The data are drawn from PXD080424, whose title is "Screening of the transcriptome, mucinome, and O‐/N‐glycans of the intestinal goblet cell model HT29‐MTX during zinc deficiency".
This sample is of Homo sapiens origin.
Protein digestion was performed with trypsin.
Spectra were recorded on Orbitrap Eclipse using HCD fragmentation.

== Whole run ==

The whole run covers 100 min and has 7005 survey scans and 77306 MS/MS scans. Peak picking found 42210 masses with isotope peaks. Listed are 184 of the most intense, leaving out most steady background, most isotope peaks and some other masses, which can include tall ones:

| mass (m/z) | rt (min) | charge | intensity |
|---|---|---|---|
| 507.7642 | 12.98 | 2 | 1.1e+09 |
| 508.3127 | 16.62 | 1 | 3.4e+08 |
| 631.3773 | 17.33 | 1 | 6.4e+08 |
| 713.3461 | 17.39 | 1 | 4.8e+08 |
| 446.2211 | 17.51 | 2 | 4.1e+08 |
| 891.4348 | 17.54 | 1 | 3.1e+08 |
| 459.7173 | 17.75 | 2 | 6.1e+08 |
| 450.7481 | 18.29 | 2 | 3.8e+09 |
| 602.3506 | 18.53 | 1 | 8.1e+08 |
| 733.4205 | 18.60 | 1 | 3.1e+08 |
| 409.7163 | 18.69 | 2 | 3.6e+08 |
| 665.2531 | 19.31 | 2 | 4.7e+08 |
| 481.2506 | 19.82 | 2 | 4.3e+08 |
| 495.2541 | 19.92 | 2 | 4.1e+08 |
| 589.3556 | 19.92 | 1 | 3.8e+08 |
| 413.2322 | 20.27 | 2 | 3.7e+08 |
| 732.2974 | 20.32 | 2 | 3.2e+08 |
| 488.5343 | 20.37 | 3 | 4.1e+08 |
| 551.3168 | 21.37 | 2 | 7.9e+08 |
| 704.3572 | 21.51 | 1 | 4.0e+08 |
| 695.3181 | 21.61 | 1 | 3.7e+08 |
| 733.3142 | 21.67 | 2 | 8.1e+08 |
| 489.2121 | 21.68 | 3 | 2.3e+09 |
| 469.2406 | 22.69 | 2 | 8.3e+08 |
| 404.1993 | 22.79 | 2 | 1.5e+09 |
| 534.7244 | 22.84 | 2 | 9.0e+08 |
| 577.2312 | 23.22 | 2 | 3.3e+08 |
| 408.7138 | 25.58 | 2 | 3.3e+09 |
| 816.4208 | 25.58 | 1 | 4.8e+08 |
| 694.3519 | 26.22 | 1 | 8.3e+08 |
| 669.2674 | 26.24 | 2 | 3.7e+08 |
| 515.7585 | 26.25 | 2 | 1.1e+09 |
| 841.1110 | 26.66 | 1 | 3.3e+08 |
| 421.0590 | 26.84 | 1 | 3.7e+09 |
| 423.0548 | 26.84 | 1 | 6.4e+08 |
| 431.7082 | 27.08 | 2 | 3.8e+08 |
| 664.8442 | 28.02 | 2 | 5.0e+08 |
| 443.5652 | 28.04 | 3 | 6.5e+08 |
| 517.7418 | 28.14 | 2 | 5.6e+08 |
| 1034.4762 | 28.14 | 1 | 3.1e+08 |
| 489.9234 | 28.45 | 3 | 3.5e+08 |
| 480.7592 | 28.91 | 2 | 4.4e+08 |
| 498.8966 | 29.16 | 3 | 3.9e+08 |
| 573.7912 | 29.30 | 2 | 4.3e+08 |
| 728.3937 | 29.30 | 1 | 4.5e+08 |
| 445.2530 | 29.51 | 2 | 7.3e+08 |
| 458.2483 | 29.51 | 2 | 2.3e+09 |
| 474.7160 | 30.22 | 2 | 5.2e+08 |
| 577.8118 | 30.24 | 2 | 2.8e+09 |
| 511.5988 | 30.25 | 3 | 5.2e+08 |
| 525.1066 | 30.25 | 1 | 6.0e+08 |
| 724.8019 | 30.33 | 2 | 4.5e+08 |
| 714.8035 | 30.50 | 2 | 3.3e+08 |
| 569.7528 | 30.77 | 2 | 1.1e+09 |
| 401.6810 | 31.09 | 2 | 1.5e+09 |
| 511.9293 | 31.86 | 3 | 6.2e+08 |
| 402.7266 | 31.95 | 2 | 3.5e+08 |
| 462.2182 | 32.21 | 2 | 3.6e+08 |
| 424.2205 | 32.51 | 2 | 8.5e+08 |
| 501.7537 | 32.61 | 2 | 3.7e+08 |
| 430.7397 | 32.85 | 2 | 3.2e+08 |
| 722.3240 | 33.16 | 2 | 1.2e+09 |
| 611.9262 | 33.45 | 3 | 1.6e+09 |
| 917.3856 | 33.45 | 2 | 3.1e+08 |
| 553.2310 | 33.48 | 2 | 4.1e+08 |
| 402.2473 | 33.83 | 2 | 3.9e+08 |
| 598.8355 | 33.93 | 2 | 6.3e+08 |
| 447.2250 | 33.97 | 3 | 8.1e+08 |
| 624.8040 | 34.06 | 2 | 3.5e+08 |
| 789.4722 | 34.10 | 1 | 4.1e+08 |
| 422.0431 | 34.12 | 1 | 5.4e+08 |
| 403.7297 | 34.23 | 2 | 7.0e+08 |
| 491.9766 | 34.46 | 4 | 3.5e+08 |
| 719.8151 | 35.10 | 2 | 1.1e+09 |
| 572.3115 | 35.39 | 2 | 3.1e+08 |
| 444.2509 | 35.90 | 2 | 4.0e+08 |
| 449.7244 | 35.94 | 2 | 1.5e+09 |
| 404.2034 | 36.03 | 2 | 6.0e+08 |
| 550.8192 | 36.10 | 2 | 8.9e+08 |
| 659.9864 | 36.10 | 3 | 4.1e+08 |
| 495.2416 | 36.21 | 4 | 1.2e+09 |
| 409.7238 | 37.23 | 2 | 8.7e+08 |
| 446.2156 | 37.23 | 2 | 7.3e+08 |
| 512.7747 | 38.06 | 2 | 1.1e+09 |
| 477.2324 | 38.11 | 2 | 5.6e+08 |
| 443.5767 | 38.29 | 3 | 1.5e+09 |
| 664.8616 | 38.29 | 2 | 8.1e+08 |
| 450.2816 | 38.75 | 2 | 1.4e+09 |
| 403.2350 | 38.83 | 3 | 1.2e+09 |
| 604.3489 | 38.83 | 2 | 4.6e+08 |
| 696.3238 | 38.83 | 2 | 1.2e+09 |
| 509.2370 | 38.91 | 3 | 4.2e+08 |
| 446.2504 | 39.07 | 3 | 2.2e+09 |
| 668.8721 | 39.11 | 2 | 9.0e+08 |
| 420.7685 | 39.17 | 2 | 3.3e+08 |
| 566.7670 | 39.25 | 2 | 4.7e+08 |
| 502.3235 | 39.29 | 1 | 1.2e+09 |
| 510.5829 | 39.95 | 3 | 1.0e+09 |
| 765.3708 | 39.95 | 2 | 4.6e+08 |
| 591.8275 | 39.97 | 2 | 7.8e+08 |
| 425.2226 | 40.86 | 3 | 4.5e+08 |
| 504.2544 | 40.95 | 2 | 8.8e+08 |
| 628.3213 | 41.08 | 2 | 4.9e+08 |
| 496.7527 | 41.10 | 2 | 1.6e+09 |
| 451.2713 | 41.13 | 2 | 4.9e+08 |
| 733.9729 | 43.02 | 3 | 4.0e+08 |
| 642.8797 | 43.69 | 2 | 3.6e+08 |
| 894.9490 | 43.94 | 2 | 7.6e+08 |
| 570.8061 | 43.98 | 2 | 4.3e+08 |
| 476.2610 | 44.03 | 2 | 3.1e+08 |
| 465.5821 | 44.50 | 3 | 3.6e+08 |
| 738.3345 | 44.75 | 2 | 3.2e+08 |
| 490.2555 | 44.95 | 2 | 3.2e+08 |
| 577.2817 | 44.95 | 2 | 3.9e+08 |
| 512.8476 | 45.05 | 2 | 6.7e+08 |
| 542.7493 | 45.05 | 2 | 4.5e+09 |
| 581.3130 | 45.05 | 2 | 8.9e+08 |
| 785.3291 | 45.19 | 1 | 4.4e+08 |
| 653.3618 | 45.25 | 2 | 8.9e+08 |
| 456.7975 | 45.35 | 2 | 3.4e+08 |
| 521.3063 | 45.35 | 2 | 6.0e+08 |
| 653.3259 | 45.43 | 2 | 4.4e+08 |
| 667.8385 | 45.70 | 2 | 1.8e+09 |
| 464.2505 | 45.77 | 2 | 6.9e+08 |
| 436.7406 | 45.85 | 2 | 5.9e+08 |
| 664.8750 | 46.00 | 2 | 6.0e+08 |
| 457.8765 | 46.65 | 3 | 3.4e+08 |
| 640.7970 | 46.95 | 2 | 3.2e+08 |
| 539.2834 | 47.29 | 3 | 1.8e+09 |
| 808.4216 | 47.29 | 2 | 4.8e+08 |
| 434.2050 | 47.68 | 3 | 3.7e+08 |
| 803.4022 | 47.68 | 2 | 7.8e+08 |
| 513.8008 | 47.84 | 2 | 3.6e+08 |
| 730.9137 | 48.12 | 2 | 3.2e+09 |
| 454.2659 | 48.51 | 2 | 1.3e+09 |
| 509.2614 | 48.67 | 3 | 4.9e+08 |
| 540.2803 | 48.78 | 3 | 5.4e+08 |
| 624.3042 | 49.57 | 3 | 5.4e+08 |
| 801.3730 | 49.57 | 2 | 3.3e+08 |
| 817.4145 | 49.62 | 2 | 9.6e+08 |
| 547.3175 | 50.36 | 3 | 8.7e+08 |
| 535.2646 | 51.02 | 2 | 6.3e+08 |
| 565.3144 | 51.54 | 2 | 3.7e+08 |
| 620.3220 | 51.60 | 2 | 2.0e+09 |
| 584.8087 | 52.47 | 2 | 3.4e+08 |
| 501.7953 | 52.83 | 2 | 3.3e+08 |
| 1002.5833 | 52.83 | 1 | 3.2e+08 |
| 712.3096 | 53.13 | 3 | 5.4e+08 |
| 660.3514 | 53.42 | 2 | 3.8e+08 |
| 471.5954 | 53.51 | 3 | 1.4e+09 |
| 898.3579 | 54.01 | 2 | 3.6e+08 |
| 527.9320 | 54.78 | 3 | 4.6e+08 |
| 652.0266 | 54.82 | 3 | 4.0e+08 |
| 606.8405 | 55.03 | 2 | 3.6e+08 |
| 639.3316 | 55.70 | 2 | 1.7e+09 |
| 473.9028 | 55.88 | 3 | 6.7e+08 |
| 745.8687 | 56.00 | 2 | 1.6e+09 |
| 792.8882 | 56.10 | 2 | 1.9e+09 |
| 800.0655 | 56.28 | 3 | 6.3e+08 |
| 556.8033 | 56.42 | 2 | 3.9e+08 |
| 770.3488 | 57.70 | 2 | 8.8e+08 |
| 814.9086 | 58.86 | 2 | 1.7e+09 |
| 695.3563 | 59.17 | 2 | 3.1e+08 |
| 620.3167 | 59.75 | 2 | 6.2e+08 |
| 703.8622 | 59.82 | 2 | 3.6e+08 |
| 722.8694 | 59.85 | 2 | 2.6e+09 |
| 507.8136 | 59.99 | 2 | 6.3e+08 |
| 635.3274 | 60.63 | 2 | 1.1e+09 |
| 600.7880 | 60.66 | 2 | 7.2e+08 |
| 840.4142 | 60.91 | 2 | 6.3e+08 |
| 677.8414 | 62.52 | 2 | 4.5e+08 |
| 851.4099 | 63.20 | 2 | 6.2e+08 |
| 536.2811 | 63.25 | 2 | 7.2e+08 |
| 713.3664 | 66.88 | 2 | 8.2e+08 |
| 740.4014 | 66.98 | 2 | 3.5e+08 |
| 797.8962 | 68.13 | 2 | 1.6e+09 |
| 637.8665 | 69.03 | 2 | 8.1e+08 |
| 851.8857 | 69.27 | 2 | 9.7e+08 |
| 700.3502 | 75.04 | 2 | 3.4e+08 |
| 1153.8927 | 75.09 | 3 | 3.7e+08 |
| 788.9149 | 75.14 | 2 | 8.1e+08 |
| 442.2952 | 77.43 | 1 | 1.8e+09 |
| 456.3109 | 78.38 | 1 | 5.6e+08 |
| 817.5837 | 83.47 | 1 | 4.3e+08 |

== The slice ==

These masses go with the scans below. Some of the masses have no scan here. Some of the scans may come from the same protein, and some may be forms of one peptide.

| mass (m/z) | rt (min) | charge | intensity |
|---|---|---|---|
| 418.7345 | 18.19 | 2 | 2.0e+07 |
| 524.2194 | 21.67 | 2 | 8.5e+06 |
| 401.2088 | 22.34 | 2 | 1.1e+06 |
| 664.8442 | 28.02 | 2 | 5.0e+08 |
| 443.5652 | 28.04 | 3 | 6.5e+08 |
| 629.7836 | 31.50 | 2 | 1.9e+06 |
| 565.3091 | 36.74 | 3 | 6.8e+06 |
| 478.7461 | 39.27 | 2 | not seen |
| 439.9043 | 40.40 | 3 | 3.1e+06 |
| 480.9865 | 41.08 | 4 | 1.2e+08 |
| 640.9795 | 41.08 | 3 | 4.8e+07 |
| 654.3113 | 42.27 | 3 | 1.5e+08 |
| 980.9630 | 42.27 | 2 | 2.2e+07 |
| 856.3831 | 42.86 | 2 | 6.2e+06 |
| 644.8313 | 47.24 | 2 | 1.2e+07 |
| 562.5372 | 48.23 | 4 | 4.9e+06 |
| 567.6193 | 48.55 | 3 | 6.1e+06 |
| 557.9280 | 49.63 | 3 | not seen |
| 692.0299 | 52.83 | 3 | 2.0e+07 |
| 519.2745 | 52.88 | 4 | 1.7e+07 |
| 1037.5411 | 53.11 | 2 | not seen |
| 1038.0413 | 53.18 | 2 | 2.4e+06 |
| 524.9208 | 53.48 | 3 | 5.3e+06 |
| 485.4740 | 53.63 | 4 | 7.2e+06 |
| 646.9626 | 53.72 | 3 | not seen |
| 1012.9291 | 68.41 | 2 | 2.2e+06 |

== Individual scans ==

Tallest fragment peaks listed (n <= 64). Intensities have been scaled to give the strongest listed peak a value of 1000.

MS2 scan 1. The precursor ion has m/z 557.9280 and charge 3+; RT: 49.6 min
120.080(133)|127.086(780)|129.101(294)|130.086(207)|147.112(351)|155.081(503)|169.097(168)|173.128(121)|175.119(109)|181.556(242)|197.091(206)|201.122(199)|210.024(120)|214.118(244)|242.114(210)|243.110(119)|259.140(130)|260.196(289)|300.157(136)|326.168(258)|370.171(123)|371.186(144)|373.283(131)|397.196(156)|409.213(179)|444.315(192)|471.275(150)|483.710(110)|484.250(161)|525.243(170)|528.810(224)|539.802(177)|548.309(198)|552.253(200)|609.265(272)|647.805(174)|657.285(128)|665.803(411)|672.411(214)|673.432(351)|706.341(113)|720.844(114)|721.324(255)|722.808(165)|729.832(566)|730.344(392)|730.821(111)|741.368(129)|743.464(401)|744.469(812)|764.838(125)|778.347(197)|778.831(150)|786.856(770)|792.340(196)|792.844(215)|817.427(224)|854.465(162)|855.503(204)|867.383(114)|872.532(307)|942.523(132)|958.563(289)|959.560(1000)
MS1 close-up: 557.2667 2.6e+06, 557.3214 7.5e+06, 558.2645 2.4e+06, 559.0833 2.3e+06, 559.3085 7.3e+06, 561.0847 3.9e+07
Interpreted peaks: 147.112 (y1), 609.265 (y11²⁺), 665.803 (y12²⁺), 729.832 (y13²⁺), 786.856 (y14²⁺), 214.118 (b2), 129.101 (y1-H2O), 130.086 (y1-NH3), 657.285 (y12-NH3²⁺), 721.324 (y13-NH3²⁺), 778.347 (y14-NH3²⁺), 197.091 (b2-NH3), 552.253 (prec-NH3³⁺)
Proposed sequence: VNQIGSVTESLQAC(cam)K plus a calcium ion in place of two protons (+37.947 Da), site not determined [speculative]; VNQIGSVTESIQAC(cam)K + a calcium ion in place of two protons (+37.947 Da) (site open) [speculative]
The sequence fits with Ile and with Leu.
Source protein: Alpha-enolase (ENO1, P06733) (or a close relative), if the peptide is right

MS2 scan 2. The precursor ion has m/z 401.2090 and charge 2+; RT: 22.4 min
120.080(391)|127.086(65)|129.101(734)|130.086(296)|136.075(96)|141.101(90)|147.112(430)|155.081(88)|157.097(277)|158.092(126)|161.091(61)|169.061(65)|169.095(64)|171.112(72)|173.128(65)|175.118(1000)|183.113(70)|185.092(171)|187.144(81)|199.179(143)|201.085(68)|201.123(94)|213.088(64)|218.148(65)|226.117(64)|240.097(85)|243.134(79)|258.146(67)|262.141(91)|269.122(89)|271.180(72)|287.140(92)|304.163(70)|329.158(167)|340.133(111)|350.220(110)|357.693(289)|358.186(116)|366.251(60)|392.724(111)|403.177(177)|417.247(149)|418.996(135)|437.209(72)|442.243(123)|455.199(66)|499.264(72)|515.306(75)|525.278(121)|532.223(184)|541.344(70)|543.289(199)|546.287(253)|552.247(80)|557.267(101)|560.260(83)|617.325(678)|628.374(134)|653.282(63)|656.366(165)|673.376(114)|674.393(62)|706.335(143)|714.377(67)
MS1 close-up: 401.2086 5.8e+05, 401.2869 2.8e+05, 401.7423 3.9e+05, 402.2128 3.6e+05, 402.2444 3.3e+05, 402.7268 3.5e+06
Interpreted peaks: 175.118 (y1), 304.163 (y2), 417.247 (y3), 546.287 (y4), 617.325 (y5), 714.377 (y6), 357.693 (y6²⁺), 185.092 (b2), 158.092 (y1-NH3), 157.097 (a2)
Proposed sequence: SPAEIER [firm]
Source protein: Xaa-Pro aminopeptidase 3 (XPNPEP3, Q9NQH7)

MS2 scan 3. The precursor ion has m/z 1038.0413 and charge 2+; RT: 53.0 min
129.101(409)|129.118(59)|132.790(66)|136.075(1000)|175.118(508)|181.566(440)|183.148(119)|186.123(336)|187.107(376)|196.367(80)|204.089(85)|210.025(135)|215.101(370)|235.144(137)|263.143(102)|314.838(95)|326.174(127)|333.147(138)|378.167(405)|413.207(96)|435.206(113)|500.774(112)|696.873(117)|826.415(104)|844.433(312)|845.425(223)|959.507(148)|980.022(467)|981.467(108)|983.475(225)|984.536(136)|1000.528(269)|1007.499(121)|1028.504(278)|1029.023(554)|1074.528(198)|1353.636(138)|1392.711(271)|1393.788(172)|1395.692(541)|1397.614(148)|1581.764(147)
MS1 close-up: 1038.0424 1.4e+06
Interpreted peaks: 175.118 (y1), 435.206 (y3), 844.433 (y7), 1000.528 (y8), 980.022 (y17²⁺), 215.101 (b2), 378.167 (b3), 959.507 (b9), 1074.528 (b10), 826.415 (y7-H2O), 1395.692 (y12-NH3), 187.107 (a2), 1029.023 (prec-NH3²⁺), 186.123 (int GK), 136.075 (Imm-Y)
Proposed sequence: DVYVGKPSLDRPIQAMER with an M+1 precursor [good]
Source protein: Beta-1,3-N-acetylglucosaminyltransferase lunatic fringe (LFNG, Q8NES3)

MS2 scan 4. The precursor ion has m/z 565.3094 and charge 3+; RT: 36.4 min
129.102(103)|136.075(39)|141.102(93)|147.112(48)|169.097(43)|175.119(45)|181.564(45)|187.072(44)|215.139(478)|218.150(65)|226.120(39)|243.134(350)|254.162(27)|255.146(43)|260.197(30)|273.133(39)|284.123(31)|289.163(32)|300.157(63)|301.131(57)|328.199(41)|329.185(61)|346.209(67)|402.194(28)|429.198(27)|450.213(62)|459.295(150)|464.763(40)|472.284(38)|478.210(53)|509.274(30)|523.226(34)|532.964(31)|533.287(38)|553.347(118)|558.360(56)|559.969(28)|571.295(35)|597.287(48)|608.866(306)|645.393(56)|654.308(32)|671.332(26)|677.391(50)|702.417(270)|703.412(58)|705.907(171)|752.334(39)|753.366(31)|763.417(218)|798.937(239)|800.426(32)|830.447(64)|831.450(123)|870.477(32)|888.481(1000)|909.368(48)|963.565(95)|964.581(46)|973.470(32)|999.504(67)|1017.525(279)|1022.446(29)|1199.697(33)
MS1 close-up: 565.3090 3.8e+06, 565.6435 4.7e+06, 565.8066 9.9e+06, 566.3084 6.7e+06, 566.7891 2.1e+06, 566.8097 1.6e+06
Interpreted peaks: 175.119 (y1), 553.347 (y5), 963.565 (y9), 608.866 (y11²⁺), 677.391 (y12²⁺), 705.907 (y13²⁺), 763.417 (y14²⁺), 798.937 (y15²⁺), 169.097 (b2), 284.123 (b3), 478.210 (b5), 571.295 (b11²⁺), 254.162 (y2-H2O), 255.146 (y2-NH3), 1199.697 (y11-NH3), 141.102 (a2), 450.213 (a5)
Proposed sequence: PADGHPRPLAEPLAPR [firm]
Source protein: Beta-1,3-N-acetylglucosaminyltransferase lunatic fringe (LFNG, Q8NES3)

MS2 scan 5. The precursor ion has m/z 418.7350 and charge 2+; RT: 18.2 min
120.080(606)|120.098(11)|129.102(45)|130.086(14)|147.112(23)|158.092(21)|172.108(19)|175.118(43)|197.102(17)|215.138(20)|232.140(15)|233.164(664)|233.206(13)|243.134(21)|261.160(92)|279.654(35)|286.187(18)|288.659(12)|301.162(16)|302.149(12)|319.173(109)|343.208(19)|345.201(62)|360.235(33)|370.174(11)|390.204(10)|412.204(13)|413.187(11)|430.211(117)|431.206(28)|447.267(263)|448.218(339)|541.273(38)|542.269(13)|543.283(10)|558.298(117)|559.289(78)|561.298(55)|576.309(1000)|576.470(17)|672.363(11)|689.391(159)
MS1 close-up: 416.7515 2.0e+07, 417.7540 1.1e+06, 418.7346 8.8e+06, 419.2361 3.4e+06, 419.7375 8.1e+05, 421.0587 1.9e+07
Interpreted peaks: 147.112 (y1), 360.235 (y3), 447.267 (y4), 576.309 (y5), 288.659 (y5²⁺), 689.391 (y6), 345.201 (y6²⁺), 261.160 (b2), 390.204 (b3), 129.102 (y1-H2O), 130.086 (y1-NH3), 286.187 (y2-NH3), 343.208 (y3-NH3), 558.298 (y5-H2O), 559.289 (y5-NH3), 279.654 (y5-H2O²⁺), 672.363 (y6-NH3), 233.164 (a2), 215.138 (int IE-CO), 243.134 (int IE), 301.162 (int SGR), 120.080 (Imm-F)
Proposed sequence: FIESGRK [firm]
Source protein: Beta-1,3-N-acetylglucosaminyltransferase lunatic fringe (LFNG, Q8NES3) (or a close relative)

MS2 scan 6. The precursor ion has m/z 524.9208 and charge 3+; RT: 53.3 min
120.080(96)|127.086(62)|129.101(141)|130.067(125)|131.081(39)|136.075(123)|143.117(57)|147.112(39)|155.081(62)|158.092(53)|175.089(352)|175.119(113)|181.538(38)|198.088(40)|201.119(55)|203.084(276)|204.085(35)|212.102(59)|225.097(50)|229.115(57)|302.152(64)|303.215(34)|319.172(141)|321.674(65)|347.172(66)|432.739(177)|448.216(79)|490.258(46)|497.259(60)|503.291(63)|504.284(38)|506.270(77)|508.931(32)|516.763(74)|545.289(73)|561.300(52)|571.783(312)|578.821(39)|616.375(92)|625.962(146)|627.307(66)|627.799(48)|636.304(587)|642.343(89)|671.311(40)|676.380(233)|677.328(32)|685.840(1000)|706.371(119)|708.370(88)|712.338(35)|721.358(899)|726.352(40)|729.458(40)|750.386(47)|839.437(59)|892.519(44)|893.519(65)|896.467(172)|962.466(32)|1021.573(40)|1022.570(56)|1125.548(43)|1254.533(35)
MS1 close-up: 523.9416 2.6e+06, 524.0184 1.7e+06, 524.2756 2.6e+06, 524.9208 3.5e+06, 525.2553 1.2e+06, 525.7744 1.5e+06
Interpreted peaks: 175.119 (y1), 319.172 (y3), 448.216 (y4), 561.300 (y5), 708.370 (y6), 432.739 (y7²⁺), 490.258 (y8²⁺), 571.783 (y9²⁺), 636.304 (y10²⁺), 685.840 (y11²⁺), 721.358 (y12²⁺), 203.084 (b2), 302.152 (b3), 1125.548 (b9), 627.799 (b10²⁺), 671.311 (b11²⁺), 158.092 (y1-NH3), 962.466 (y8-NH3), 627.307 (y10-H2O²⁺), 677.328 (y11-NH3²⁺), 175.089 (a2), 120.080 (Imm-F), 136.075 (Imm-Y)
Proposed sequence: MAVEYDRFIESGR [firm]
Source protein: Beta-1,3-N-acetylglucosaminyltransferase lunatic fringe (LFNG, Q8NES3)

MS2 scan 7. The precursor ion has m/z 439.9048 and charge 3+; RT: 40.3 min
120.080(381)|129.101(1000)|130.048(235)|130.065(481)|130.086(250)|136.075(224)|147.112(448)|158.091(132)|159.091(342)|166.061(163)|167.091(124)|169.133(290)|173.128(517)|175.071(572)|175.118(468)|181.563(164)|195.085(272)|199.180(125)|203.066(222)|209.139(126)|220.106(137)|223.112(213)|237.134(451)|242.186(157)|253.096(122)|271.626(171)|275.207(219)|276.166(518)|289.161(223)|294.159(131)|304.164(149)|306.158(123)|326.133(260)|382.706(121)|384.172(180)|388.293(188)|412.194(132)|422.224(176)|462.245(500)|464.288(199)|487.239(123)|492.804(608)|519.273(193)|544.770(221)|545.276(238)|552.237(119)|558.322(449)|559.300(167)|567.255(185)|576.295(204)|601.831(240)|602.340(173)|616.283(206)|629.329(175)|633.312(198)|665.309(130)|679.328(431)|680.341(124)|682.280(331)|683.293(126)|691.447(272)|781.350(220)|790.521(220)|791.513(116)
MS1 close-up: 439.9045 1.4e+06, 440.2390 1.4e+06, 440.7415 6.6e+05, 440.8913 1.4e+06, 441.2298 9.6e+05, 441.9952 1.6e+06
Interpreted peaks: 147.112 (y1), 275.207 (y2), 388.293 (y3), 691.447 (y6), 790.521 (y7), 464.288 (y8²⁺), 492.804 (y9²⁺), 558.322 (y10²⁺), 601.831 (y11²⁺), 203.066 (b2), 129.101 (y1-H2O), 130.086 (y1-NH3), 175.071 (a2), 304.164 (int VGF), 120.080 (Imm-F)
Proposed sequence: DSMGHVGFVIKK [firm]
Source protein: Syntenin-2 (SDCBP2, Q9H190)

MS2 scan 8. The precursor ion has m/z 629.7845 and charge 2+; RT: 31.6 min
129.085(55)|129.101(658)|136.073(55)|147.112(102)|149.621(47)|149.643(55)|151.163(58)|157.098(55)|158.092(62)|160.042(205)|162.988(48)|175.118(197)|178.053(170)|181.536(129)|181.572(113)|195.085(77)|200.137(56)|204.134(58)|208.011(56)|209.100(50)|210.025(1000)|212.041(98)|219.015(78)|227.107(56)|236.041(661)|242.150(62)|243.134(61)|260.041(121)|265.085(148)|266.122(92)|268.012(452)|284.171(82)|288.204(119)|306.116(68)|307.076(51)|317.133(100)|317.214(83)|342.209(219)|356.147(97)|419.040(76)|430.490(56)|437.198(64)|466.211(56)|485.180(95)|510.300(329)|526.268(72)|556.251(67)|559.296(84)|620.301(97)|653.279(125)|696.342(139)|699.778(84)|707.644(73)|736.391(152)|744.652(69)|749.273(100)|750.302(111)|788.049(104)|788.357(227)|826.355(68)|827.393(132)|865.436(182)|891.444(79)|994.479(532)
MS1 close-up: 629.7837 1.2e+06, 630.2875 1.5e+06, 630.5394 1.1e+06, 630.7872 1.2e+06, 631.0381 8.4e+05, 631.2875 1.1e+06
Interpreted peaks: 265.085 (y2), 749.273 (y6), 200.137 (b2), 342.209 (b4), 510.300 (b6), 736.391 (b8), 865.436 (b9), 994.479 (b10)
Proposed sequence: KAAAPAPEEEMD [firm]
Source protein: Elongation factor 1-gamma (EEF1G, P26641)

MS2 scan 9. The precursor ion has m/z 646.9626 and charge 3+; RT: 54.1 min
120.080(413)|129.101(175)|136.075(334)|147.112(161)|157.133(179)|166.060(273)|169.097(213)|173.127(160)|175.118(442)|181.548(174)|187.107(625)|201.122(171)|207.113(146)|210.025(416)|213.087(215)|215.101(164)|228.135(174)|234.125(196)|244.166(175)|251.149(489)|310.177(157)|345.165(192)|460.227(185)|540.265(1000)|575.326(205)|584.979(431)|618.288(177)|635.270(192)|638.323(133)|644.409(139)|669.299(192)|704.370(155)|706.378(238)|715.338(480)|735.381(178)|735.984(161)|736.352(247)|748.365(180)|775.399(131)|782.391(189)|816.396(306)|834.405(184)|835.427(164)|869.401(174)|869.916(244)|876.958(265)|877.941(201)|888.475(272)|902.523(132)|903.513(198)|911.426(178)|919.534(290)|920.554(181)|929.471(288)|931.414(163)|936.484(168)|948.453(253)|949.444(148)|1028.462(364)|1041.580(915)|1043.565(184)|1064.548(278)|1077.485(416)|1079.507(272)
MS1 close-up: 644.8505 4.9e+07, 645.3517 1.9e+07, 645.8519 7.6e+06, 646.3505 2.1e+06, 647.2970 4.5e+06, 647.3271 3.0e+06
Interpreted peaks: 175.118 (y1), 618.288 (y4), 715.338 (y5), 816.396 (y6), 931.414 (y7), 1028.462 (y8), 201.122 (b2), 635.270 (b5), 748.365 (b6), 911.426 (b7), 173.127 (a2), 136.075 (Imm-Y)
Proposed sequence: SIHC(cam)HLYPDTPWC(cam)PR [firm]
Source protein: Beta-1,3-N-acetylglucosaminyltransferase lunatic fringe (LFNG, Q8NES3)

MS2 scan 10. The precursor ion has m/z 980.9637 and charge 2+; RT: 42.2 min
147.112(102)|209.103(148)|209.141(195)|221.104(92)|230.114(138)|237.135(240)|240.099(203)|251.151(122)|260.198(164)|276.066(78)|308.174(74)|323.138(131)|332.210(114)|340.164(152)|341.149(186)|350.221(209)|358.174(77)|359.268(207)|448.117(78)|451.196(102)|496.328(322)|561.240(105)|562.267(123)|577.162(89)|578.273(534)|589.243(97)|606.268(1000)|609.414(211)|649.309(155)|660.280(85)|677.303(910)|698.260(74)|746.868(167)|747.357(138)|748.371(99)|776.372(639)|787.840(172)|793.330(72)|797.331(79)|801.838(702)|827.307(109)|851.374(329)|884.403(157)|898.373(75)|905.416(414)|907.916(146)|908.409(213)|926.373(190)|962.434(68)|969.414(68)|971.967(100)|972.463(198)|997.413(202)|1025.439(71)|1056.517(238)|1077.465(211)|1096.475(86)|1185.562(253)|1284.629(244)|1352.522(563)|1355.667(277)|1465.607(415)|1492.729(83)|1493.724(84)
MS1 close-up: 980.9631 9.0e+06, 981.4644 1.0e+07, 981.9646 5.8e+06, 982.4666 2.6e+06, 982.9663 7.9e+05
Interpreted peaks: 147.112 (y1), 260.198 (y2), 359.268 (y3), 496.328 (y4), 609.414 (y5), 1056.517 (y9), 1185.562 (y10), 1284.629 (y11), 1355.667 (y12), 1492.729 (y13), 746.868 (y13²⁺), 240.099 (b2), 341.149 (b3), 606.268 (b5), 677.303 (b6), 776.372 (b7), 905.416 (b8), 962.434 (b9), 1077.465 (b10), 1352.522 (b12), 1465.607 (b13), 801.838 (b14²⁺), 851.374 (b15²⁺), 907.916 (b16²⁺), 323.138 (b3-H2O), 451.196 (b4-H2O), 589.243 (b5-NH3), 660.280 (b6-NH3), 793.330 (b14-NH3²⁺), 578.273 (a5), 649.309 (a6), 971.967 (prec-H2O²⁺), 972.463 (prec-NH3²⁺), 209.103 (int HA), 209.141 (int HV-CO), 230.114 (int QT), 237.135 (int HV), 251.151 (int IH), 276.066 (int DC(cam)), 308.174 (int HAV), 340.164 (int QTQ-H2O), 350.221 (int IHV), 358.174 (int QTQ), 448.117 (int GDC(cam)D), 1493.724 (y13 iso1)
Proposed sequence: (pyro)-QQTQHAVEGDC(cam)DIHVLK [firm]
Source protein: Alpha-2-HS-glycoprotein (AHSG, P12763, Bos taurus), a common contaminant

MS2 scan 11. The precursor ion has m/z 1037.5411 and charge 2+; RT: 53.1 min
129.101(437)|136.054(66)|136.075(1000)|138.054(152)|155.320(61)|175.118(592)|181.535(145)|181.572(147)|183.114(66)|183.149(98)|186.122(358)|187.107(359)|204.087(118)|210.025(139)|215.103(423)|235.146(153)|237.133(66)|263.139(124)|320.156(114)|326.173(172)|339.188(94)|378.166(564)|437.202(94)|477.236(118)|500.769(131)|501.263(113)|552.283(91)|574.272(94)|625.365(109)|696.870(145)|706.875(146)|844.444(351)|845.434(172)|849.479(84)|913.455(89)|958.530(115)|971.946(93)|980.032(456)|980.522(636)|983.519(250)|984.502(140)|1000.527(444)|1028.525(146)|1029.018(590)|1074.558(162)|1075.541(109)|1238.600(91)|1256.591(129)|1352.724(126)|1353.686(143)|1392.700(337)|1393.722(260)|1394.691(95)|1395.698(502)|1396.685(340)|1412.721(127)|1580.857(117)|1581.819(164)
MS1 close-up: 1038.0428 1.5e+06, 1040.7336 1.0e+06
Interpreted peaks: 175.118 (y1), 844.444 (y7), 1000.527 (y8), 1412.721 (y12), 706.875 (y12²⁺), 980.032 (y17²⁺), 215.103 (b2), 378.166 (b3), 477.236 (b4), 1074.558 (b10), 983.519 (y8-NH3), 1395.698 (y12-NH3), 187.107 (a2), 1028.525 (prec-H2O²⁺), 1029.018 (prec-NH3²⁺), 186.122 (int GK), 235.146 (int VY-CO), 263.139 (int VY), 136.075 (Imm-Y)
Proposed sequence: DVYVGKPSLDRPIQAMER [good]
Source protein: Beta-1,3-N-acetylglucosaminyltransferase lunatic fringe (LFNG, Q8NES3)

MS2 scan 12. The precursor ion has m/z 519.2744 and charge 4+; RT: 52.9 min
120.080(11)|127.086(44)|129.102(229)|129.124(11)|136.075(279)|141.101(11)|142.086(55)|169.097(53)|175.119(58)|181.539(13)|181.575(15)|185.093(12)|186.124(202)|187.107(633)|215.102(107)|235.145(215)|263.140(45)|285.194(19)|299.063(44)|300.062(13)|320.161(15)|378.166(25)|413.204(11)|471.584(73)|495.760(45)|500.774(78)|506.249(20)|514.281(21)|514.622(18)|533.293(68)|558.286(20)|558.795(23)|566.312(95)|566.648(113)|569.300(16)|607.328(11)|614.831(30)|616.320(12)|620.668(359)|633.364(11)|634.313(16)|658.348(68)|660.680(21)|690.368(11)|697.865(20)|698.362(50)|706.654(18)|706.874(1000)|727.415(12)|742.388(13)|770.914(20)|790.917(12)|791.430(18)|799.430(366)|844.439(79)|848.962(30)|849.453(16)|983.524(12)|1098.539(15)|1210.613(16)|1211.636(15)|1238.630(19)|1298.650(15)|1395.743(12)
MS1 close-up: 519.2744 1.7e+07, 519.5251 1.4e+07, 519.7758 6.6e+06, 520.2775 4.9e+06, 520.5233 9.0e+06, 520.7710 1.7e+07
The same neutral mass as scan 11, at another charge and at about the same time. Recurring here: scan 11's b2, b3, y1, y7 and y12²⁺.
Interpreted peaks: 175.119 (y1), 506.249 (y4), 844.439 (y7), 500.774 (y8²⁺), 558.286 (y9²⁺), 614.831 (y10²⁺), 658.348 (y11²⁺), 706.874 (y12²⁺), 471.584 (y12³⁺), 770.914 (y13²⁺), 514.281 (y13³⁺), 799.430 (y14²⁺), 533.293 (y14³⁺), 848.962 (y15²⁺), 566.312 (y15³⁺), 620.668 (y16³⁺), 215.102 (b2), 378.166 (b3), 983.524 (y8-NH3), 1098.539 (y9-NH3), 1211.636 (y10-NH3), 1298.650 (y11-NH3), 697.865 (y12-H2O²⁺), 698.362 (y12-NH3²⁺), 790.917 (y14-NH3²⁺), 742.388 (b7-NH3), 187.107 (a2), 185.093 (int PS), 186.124 (int GK), 235.145 (int VY-CO), 263.140 (int VY), 285.194 (int VGK), 320.161 (int YVG), 413.204 (int PSLD), 136.075 (Imm-Y), 566.648 (y15³⁺ iso1)
Proposed sequence: DVYVGKPSLDRPIQAMER [firm]
Source protein: Beta-1,3-N-acetylglucosaminyltransferase lunatic fringe (LFNG, Q8NES3)

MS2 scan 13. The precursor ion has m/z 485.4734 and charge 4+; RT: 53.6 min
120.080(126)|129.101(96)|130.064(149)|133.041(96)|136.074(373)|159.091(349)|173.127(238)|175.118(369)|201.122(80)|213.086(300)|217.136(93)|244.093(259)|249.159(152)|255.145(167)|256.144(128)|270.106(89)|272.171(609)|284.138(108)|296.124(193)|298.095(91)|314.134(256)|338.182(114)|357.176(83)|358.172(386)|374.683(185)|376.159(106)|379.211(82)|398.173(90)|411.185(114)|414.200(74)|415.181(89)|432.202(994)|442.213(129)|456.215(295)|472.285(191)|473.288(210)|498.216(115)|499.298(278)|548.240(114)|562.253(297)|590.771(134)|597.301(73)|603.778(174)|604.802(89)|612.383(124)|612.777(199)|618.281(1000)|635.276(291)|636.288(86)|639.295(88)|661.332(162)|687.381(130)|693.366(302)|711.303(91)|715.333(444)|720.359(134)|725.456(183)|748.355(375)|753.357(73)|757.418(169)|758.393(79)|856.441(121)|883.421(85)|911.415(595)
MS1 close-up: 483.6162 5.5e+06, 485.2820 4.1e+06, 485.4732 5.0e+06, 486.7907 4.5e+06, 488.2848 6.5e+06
Same neutral mass as scan 9, at another charge and at about the same time. The peaks in common include scan 9's b2, b5, b6, b7, y1, y4 and y5.
Interpreted peaks: 175.118 (y1), 272.171 (y2), 432.202 (y3), 618.281 (y4), 715.333 (y5), 358.172 (y5²⁺), 201.122 (b2), 338.182 (b3), 498.216 (b4), 635.276 (b5), 748.355 (b6), 374.683 (b6²⁺), 911.415 (b7), 456.215 (b7²⁺), 562.253 (b9²⁺), 612.777 (b10²⁺), 255.145 (y2-NH3), 415.181 (y3-NH3), 603.778 (b10-H2O²⁺), 173.127 (a2), 720.359 (a6), 883.421 (a7), 213.086 (int PD), 256.144 (int PW-CO), 284.138 (int PW), 296.124 (int PDT-H2O), 298.095 (int HC(cam)), 314.134 (int PDT), 411.185 (int PDTP), 548.240 (int IHC(cam)H), 133.041 (Imm-C(cam)), 136.074 (Imm-Y), 159.091 (Imm-W)
Proposed sequence: SIHC(cam)HLYPDTPWC(cam)PR [firm]
Source protein: Beta-1,3-N-acetylglucosaminyltransferase lunatic fringe (LFNG, Q8NES3)

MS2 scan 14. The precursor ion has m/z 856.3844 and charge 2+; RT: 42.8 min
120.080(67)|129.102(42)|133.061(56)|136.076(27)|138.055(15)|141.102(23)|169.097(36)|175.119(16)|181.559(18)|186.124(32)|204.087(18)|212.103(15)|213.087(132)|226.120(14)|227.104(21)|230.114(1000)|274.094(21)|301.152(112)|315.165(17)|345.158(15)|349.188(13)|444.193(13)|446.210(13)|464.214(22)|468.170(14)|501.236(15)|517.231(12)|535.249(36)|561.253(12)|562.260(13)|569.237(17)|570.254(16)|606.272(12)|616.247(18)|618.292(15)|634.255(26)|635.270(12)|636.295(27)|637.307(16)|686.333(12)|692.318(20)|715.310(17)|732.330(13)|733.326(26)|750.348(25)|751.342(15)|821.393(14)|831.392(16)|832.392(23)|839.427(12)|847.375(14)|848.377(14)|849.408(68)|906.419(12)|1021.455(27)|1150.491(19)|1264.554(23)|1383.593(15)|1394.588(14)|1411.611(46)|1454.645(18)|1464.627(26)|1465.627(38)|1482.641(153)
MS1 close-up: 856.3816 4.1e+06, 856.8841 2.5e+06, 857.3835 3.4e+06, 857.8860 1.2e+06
Interpreted peaks: 133.061 (y1), 230.114 (y2), 301.152 (y3), 562.260 (y6), 349.188 (b3), 464.214 (b4), 535.249 (b5), 636.295 (b6), 750.348 (b7), 849.408 (b8), 906.419 (b9), 1021.455 (b10), 1150.491 (b11), 1264.554 (b13), 1411.611 (b14), 1482.641 (b15), 212.103 (y2-H2O), 213.087 (y2-NH3), 446.210 (b4-H2O), 517.231 (b5-H2O), 618.292 (b6-H2O), 732.330 (b7-H2O), 733.326 (b7-NH3), 831.392 (b8-H2O), 832.392 (b8-NH3), 1394.588 (b14-NH3), 1464.627 (b15-H2O), 1465.627 (b15-NH3), 1454.645 (a15), 847.375 (prec-H2O²⁺), 141.102 (int AP-CO), 169.097 (int AP), 186.124 (int GK), 315.165 (int KDA), 120.080 (Imm-F), 136.076 (Imm-Y)
Proposed sequence: YGKDATNVGDEGGFAPN [firm]
Source protein: Alpha-enolase (ENO1, P06733) (or a close relative)

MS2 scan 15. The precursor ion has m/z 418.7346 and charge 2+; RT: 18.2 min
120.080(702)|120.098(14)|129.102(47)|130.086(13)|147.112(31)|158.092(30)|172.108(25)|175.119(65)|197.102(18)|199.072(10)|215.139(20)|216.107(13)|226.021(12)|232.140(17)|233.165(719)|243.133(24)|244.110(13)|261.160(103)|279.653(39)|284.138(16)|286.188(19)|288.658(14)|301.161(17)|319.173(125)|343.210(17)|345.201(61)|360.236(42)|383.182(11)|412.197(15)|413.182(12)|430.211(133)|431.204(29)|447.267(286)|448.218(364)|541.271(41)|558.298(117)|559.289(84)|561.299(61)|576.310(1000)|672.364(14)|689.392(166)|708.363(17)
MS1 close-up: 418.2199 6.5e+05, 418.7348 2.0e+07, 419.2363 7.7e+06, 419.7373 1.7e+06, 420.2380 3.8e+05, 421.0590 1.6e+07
Same precursor as scan 5 and at about the same time. Shared peaks include that scan's b2, y1, y3, y4, y5, y5²⁺, y6 and y6²⁺.
Interpreted peaks: 147.112 (y1), 360.236 (y3), 447.267 (y4), 576.310 (y5), 288.658 (y5²⁺), 689.392 (y6), 345.201 (y6²⁺), 261.160 (b2), 129.102 (y1-H2O), 130.086 (y1-NH3), 286.188 (y2-NH3), 343.210 (y3-NH3), 558.298 (y5-H2O), 559.289 (y5-NH3), 279.653 (y5-H2O²⁺), 672.364 (y6-NH3), 233.165 (a2), 215.139 (int IE-CO), 243.133 (int IE), 301.161 (int SGR), 120.080 (Imm-F)
Proposed sequence: FIESGRK [firm]
Source protein: Beta-1,3-N-acetylglucosaminyltransferase lunatic fringe (LFNG, Q8NES3) (or a close relative)

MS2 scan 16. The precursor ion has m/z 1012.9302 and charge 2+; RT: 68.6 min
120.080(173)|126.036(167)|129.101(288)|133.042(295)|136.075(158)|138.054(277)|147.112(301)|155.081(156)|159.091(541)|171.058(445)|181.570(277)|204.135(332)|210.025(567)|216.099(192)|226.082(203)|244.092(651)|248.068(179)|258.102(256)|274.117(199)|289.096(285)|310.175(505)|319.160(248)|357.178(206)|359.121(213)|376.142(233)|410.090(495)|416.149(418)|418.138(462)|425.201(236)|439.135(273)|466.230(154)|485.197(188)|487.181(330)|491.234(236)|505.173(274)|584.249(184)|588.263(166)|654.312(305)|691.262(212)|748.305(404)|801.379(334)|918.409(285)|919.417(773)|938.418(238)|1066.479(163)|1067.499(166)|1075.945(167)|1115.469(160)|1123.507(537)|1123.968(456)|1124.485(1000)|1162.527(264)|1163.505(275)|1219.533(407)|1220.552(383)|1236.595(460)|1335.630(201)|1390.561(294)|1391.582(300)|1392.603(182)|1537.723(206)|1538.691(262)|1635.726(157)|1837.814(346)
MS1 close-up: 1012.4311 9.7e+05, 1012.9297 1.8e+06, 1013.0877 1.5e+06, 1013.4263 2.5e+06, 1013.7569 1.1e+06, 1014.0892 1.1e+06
Interpreted peaks: no assignments
Proposed sequence: no peptide assigned
Part of the spectrum fits: NEDQFGNGPFGLC(cam)YDYK [z=2] - 147.112 (y1), 244.092 (b2), 310.175 (y2), 359.121 (b3), 425.201 (y3), 487.181 (b4), 588.263 (y4), 1162.527 (y9)

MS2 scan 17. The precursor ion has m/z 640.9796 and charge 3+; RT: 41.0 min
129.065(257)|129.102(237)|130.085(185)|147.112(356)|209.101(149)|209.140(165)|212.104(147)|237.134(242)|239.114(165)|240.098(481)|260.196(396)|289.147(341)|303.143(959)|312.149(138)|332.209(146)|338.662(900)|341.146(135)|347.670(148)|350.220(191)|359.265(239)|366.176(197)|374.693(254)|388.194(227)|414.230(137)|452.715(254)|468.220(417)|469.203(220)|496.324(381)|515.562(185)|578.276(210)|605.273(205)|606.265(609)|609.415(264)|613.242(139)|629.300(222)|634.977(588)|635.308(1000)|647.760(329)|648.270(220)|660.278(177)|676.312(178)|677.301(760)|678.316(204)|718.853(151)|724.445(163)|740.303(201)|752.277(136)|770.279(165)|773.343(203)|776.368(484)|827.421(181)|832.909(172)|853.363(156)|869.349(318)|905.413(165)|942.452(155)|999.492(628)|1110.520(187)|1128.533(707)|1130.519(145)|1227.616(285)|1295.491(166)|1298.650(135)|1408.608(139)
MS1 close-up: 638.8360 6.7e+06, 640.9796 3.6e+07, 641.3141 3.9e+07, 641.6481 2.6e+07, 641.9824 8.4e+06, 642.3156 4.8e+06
Against scan 10, this peptide measures about 40.00 Da lighter. The peaks in common include that scan's y1, y2, y3, y4 and y5.
Interpreted peaks: 147.112 (y1), 260.196 (y2), 359.265 (y3), 496.324 (y4), 609.415 (y5), 724.445 (y6), 414.230 (y7²⁺), 999.492 (y9), 1128.533 (y10), 1227.616 (y11), 1298.650 (y12), 832.909 (y15²⁺), 312.149 (b5²⁺), 347.670 (b6²⁺), 129.102 (y1-H2O), 130.085 (y1-NH3), 1110.520 (y10-H2O), 239.114 (b2-H2O), 240.098 (b2-NH3), 341.146 (b3-NH3), 468.220 (b4-H2O), 469.203 (b4-NH3), 605.273 (b5-H2O), 606.265 (b5-NH3), 303.143 (b5-H2O²⁺), 676.312 (b6-H2O), 677.301 (b6-NH3), 338.662 (b6-H2O²⁺), 776.368 (b7-NH3), 388.194 (b7-H2O²⁺), 905.413 (b8-NH3), 452.715 (b8-H2O²⁺), 1295.491 (b12-NH3), 647.760 (b12-H2O²⁺), 1408.608 (b13-NH3), 634.977 (prec-H2O³⁺), 635.308 (prec-NH3³⁺), 209.140 (int HV-CO), 237.134 (int HV), 350.220 (int IHV), 366.176 (int DIH)
Proposed sequence: QQTQHAVEGDCDIHVLK [firm]
Source protein: Alpha-2-HS-glycoprotein (AHSG, P12763, Bos taurus), a common contaminant

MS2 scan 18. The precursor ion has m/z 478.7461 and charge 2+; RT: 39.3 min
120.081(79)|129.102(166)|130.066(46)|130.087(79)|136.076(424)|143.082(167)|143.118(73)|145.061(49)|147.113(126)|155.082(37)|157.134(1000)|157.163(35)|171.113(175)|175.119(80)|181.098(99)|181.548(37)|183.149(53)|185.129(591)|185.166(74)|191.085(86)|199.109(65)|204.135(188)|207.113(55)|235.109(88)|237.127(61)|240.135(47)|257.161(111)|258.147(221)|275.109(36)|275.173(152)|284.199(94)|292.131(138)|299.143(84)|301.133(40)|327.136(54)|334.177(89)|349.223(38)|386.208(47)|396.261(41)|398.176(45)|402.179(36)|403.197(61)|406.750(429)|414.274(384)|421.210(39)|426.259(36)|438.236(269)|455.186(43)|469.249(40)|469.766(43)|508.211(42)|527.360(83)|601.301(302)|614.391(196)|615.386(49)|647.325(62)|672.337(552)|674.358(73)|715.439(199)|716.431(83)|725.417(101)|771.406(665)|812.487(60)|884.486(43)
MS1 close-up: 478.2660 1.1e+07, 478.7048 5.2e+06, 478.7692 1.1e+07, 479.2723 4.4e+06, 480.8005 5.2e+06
Interpreted peaks: 147.113 (y1), 275.173 (y2), 438.236 (y3), 672.337 (y5), 171.113 (b2), 129.102 (y1-H2O), 130.087 (y1-NH3), 258.147 (y2-NH3), 421.210 (y3-NH3), 143.118 (a2), 257.161 (a3), 120.081 (Imm-F), 136.076 (Imm-Y)
Proposed sequence: LGNFSYQK [good]
Source protein: Pseudouridylate synthase 7 homolog (PUS7, Q96PZ0)
Looks chimeric with: ALVAYYQK [z=2] - 185.129 (b2), 284.199 (b3), 601.301 (y4), 771.406 (y6), 884.486 (y7)

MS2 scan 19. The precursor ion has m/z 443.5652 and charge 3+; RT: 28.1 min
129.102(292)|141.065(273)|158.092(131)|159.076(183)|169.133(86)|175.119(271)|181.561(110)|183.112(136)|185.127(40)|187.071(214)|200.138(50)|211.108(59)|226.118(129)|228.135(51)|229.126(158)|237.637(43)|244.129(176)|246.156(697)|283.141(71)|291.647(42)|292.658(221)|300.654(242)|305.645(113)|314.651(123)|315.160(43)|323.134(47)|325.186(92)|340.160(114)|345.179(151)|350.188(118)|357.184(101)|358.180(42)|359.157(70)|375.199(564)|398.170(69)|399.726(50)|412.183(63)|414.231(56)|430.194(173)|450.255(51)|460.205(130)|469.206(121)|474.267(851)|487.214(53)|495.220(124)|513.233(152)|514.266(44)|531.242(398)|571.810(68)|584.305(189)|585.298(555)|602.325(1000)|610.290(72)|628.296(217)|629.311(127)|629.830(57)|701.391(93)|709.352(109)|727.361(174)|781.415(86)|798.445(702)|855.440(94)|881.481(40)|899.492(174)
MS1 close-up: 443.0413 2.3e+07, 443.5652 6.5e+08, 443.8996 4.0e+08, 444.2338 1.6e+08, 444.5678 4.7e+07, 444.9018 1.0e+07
Interpreted peaks: 175.119 (y1), 246.156 (y2), 899.492 (y8), 450.255 (y8²⁺), 159.076 (b2), 359.157 (b4), 430.194 (b5), 487.214 (b6), 158.092 (y1-NH3), 229.126 (y2-NH3), 141.065 (b2-H2O), 412.183 (b5-H2O), 469.206 (b6-H2O)
Proposed sequence: SAAEAGGVFHRAR [good]
Source protein: Serine/threonine-protein phosphatase CPPED1 (CPPED1, Q9BRF8)

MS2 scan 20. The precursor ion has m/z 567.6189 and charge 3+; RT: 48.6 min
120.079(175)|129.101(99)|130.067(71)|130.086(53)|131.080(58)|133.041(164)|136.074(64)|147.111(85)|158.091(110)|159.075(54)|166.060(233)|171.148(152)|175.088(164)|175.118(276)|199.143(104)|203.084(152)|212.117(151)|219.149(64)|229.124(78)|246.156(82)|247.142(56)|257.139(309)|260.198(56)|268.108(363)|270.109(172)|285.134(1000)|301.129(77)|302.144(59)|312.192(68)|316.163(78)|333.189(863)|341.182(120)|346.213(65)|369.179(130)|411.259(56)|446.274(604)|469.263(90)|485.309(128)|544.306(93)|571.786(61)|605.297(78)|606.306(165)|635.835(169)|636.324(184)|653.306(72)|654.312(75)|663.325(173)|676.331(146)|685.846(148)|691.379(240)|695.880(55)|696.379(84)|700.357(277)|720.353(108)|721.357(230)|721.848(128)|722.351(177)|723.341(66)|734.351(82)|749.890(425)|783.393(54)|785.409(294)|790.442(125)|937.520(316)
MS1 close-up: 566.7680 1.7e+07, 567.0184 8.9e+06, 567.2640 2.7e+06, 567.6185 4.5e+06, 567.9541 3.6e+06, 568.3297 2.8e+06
Against scan 6, the neutral mass is about 128.09 Da heavier. Recurring here: scan 6's b2. Moved by the same mass, divided by the ion's charge: scan 6's y9²⁺ to 635.835 (y10²⁺ here), y10²⁺ to 700.357 (y11²⁺ here), y11²⁺ to 749.890 (y12²⁺ here), y12²⁺ to 785.409 (y13²⁺ here).
Interpreted peaks: 147.111 (y1), 635.835 (y10²⁺), 700.357 (y11²⁺), 749.890 (y12²⁺), 785.409 (y13²⁺), 203.084 (b2), 130.086 (y1-NH3), 175.088 (a2), 120.079 (Imm-F), 136.074 (Imm-Y)
Proposed sequence: MAVEYDRFIESGRK [good]
Source protein: Beta-1,3-N-acetylglucosaminyltransferase lunatic fringe (LFNG, Q8NES3)

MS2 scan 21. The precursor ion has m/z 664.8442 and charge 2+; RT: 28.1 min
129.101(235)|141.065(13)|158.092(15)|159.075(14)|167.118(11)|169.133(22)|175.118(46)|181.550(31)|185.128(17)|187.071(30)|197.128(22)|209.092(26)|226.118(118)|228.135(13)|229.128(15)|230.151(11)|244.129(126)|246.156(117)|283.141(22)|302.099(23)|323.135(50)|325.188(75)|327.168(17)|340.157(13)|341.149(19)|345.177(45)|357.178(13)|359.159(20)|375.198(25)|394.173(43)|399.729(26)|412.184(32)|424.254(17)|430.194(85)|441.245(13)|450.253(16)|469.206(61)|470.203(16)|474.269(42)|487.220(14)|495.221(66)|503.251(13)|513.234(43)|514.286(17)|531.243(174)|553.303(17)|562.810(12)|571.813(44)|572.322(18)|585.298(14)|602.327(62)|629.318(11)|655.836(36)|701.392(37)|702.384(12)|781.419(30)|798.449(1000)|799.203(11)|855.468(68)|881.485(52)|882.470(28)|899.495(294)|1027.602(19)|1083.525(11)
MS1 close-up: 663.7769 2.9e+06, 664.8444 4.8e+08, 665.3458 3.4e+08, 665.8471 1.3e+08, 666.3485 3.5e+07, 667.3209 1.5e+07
The same neutral mass as scan 19, in a different charge state and at about the same time. Recurring here: scan 19's b2, b4, b5, b6, y1, y2, y8 and y8²⁺.
Interpreted peaks: 175.118 (y1), 246.156 (y2), 899.495 (y8), 450.253 (y8²⁺), 159.075 (b2), 359.159 (b4), 430.194 (b5), 487.220 (b6), 1083.525 (b11), 158.092 (y1-NH3), 229.128 (y2-NH3), 882.470 (y8-NH3), 141.065 (b2-H2O), 341.149 (b4-H2O), 412.184 (b5-H2O), 469.206 (b6-H2O), 655.836 (prec-H2O²⁺)
Proposed sequence: SAAEAGGVFHRAR [firm]
Source protein: Serine/threonine-protein phosphatase CPPED1 (CPPED1, Q9BRF8)

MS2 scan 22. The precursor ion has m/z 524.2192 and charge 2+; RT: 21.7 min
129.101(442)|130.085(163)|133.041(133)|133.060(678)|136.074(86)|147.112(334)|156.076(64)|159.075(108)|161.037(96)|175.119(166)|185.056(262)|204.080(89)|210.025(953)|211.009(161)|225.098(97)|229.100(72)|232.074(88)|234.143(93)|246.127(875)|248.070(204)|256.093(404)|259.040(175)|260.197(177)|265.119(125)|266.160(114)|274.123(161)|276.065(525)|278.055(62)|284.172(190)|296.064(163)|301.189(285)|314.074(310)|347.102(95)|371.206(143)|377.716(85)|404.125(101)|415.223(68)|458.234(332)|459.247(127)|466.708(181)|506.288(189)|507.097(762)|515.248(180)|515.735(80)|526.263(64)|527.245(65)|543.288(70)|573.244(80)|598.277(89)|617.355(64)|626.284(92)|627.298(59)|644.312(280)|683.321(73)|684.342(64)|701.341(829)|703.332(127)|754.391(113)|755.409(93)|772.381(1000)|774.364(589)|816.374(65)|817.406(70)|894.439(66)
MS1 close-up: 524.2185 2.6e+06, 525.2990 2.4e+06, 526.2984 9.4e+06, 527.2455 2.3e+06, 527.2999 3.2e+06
Interpreted peaks: 147.112 (y1), 284.172 (y2), 371.206 (y3), 458.234 (y4), 644.312 (y5), 701.341 (y6), 772.381 (y7), 466.708 (y8²⁺), 276.065 (b2), 347.102 (b3), 404.125 (b4), 129.101 (y1-H2O), 130.085 (y1-NH3), 266.160 (y2-H2O), 627.298 (y5-NH3), 683.321 (y6-H2O), 248.070 (a2), 133.041 (Imm-C(cam))
Proposed sequence: DC(cam)AGWSSHK [firm]
Source protein: Syntenin-2 (SDCBP2, Q9H190)

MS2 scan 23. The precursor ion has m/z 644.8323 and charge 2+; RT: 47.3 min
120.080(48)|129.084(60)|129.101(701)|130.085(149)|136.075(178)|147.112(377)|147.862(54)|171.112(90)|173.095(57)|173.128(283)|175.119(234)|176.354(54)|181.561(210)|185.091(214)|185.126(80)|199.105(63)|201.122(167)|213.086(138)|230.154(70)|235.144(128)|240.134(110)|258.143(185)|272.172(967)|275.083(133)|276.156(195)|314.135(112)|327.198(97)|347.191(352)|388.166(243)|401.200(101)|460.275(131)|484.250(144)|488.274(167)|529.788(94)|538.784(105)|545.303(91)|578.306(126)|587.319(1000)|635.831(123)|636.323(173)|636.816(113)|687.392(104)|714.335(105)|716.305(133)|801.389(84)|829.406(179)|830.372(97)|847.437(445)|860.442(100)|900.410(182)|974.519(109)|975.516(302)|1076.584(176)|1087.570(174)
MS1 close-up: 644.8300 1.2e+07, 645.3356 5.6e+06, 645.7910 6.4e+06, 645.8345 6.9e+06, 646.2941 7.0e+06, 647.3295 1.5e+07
Interpreted peaks: 147.112 (y1), 276.156 (y2), 347.191 (y3), 460.275 (y4), 687.392 (y6), 847.437 (y7), 975.516 (y8), 488.274 (y8²⁺), 1076.584 (y9), 538.784 (y9²⁺), 587.319 (y10²⁺), 213.086 (b2), 314.135 (b3), 716.305 (b6), 129.101 (y1-H2O), 130.085 (y1-NH3), 258.143 (y2-H2O), 529.788 (y9-H2O²⁺), 578.306 (y10-H2O²⁺), 185.091 (a2), 635.831 (prec-H2O²⁺), 636.323 (prec-NH3²⁺), 275.083 (int C(cam)N), 388.166 (int C(cam)NL)
Proposed sequence: DPTKC(cam)NLLAEK [firm]
Source protein: Alpha-2-HS-glycoprotein (AHSG, P12763, Bos taurus), a common contaminant

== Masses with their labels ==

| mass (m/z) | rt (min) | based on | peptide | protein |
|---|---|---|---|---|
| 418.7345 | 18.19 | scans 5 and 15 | FIESGRK | LFNG (or a close relative) |
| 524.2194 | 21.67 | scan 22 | DC(cam)AGWSSHK | SDCBP2 |
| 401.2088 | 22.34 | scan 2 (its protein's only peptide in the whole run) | SPAEIER | XPNPEP3 (rests on one peptide) |
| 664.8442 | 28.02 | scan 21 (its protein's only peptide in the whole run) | SAAEAGGVFHRAR | CPPED1 (rests on one peptide) |
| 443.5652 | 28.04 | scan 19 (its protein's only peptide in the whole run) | SAAEAGGVFHRAR | CPPED1 (rests on one peptide) |
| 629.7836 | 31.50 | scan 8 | KAAAPAPEEEMD | EEF1G |
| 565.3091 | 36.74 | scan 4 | PADGHPRPLAEPLAPR | LFNG |
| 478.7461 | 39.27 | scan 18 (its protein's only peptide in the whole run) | LGNFSYQK | PUS7 (rests on one peptide) |
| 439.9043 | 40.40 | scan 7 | DSMGHVGFVIKK | SDCBP2 |
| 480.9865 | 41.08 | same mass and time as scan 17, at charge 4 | QQTQHAVEGDCDIHVLK | AHSG of Bos taurus, a contaminant |
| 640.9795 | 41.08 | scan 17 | QQTQHAVEGDCDIHVLK | AHSG of Bos taurus, a contaminant |
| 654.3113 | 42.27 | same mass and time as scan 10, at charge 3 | (pyro)-QQTQHAVEGDC(cam)DIHVLK | AHSG of Bos taurus, a contaminant |
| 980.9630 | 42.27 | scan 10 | (pyro)-QQTQHAVEGDC(cam)DIHVLK | AHSG of Bos taurus, a contaminant |
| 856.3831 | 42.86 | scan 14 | YGKDATNVGDEGGFAPN | ENO1 (or a close relative) |
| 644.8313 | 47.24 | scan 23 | DPTKC(cam)NLLAEK | AHSG of Bos taurus, a contaminant |
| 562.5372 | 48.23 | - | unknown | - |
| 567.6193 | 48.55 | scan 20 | MAVEYDRFIESGRK | LFNG |
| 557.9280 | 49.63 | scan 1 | VNQIGSVTESLQAC(cam)K with a calcium ion in place of two protons (+37.947 Da); the site is not settled (only a guess) | ENO1 (or a close relative), if the peptide is right |
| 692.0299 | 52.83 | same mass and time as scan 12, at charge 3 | DVYVGKPSLDRPIQAMER | LFNG |
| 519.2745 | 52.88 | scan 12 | DVYVGKPSLDRPIQAMER | LFNG |
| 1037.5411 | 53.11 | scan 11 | DVYVGKPSLDRPIQAMER | LFNG |
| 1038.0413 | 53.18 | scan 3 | DVYVGKPSLDRPIQAMER with an M+1 precursor | LFNG |
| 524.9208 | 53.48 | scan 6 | MAVEYDRFIESGR | LFNG |
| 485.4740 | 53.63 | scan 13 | SIHC(cam)HLYPDTPWC(cam)PR | LFNG |
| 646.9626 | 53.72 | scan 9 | SIHC(cam)HLYPDTPWC(cam)PR | LFNG |
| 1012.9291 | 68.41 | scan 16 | unknown | - |

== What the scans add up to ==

- Scans 3, 4, 5, 6, 9, 11, 12, 13, 15 and 20: 6 peptides of Beta-1,3-N-acetylglucosaminyltransferase lunatic fringe (LFNG, Q8NES3). These scans cover residues 98-113, 181-194, 222-239 and 361-375 of its 379 residues. 1 of the peptides could also come from a close relative.
- Scans 7 and 22: 2 peptides of Syntenin-2 (SDCBP2, Q9H190). These scans cover residues 159-167 and 198-209 of its 292 residues.
- Scans 10, 17 and 23: 2 peptides of Alpha-2-HS-glycoprotein (AHSG, P12763, Bos taurus), a common contaminant. These scans cover residues 104-120 and 215-225 of its 359 residues.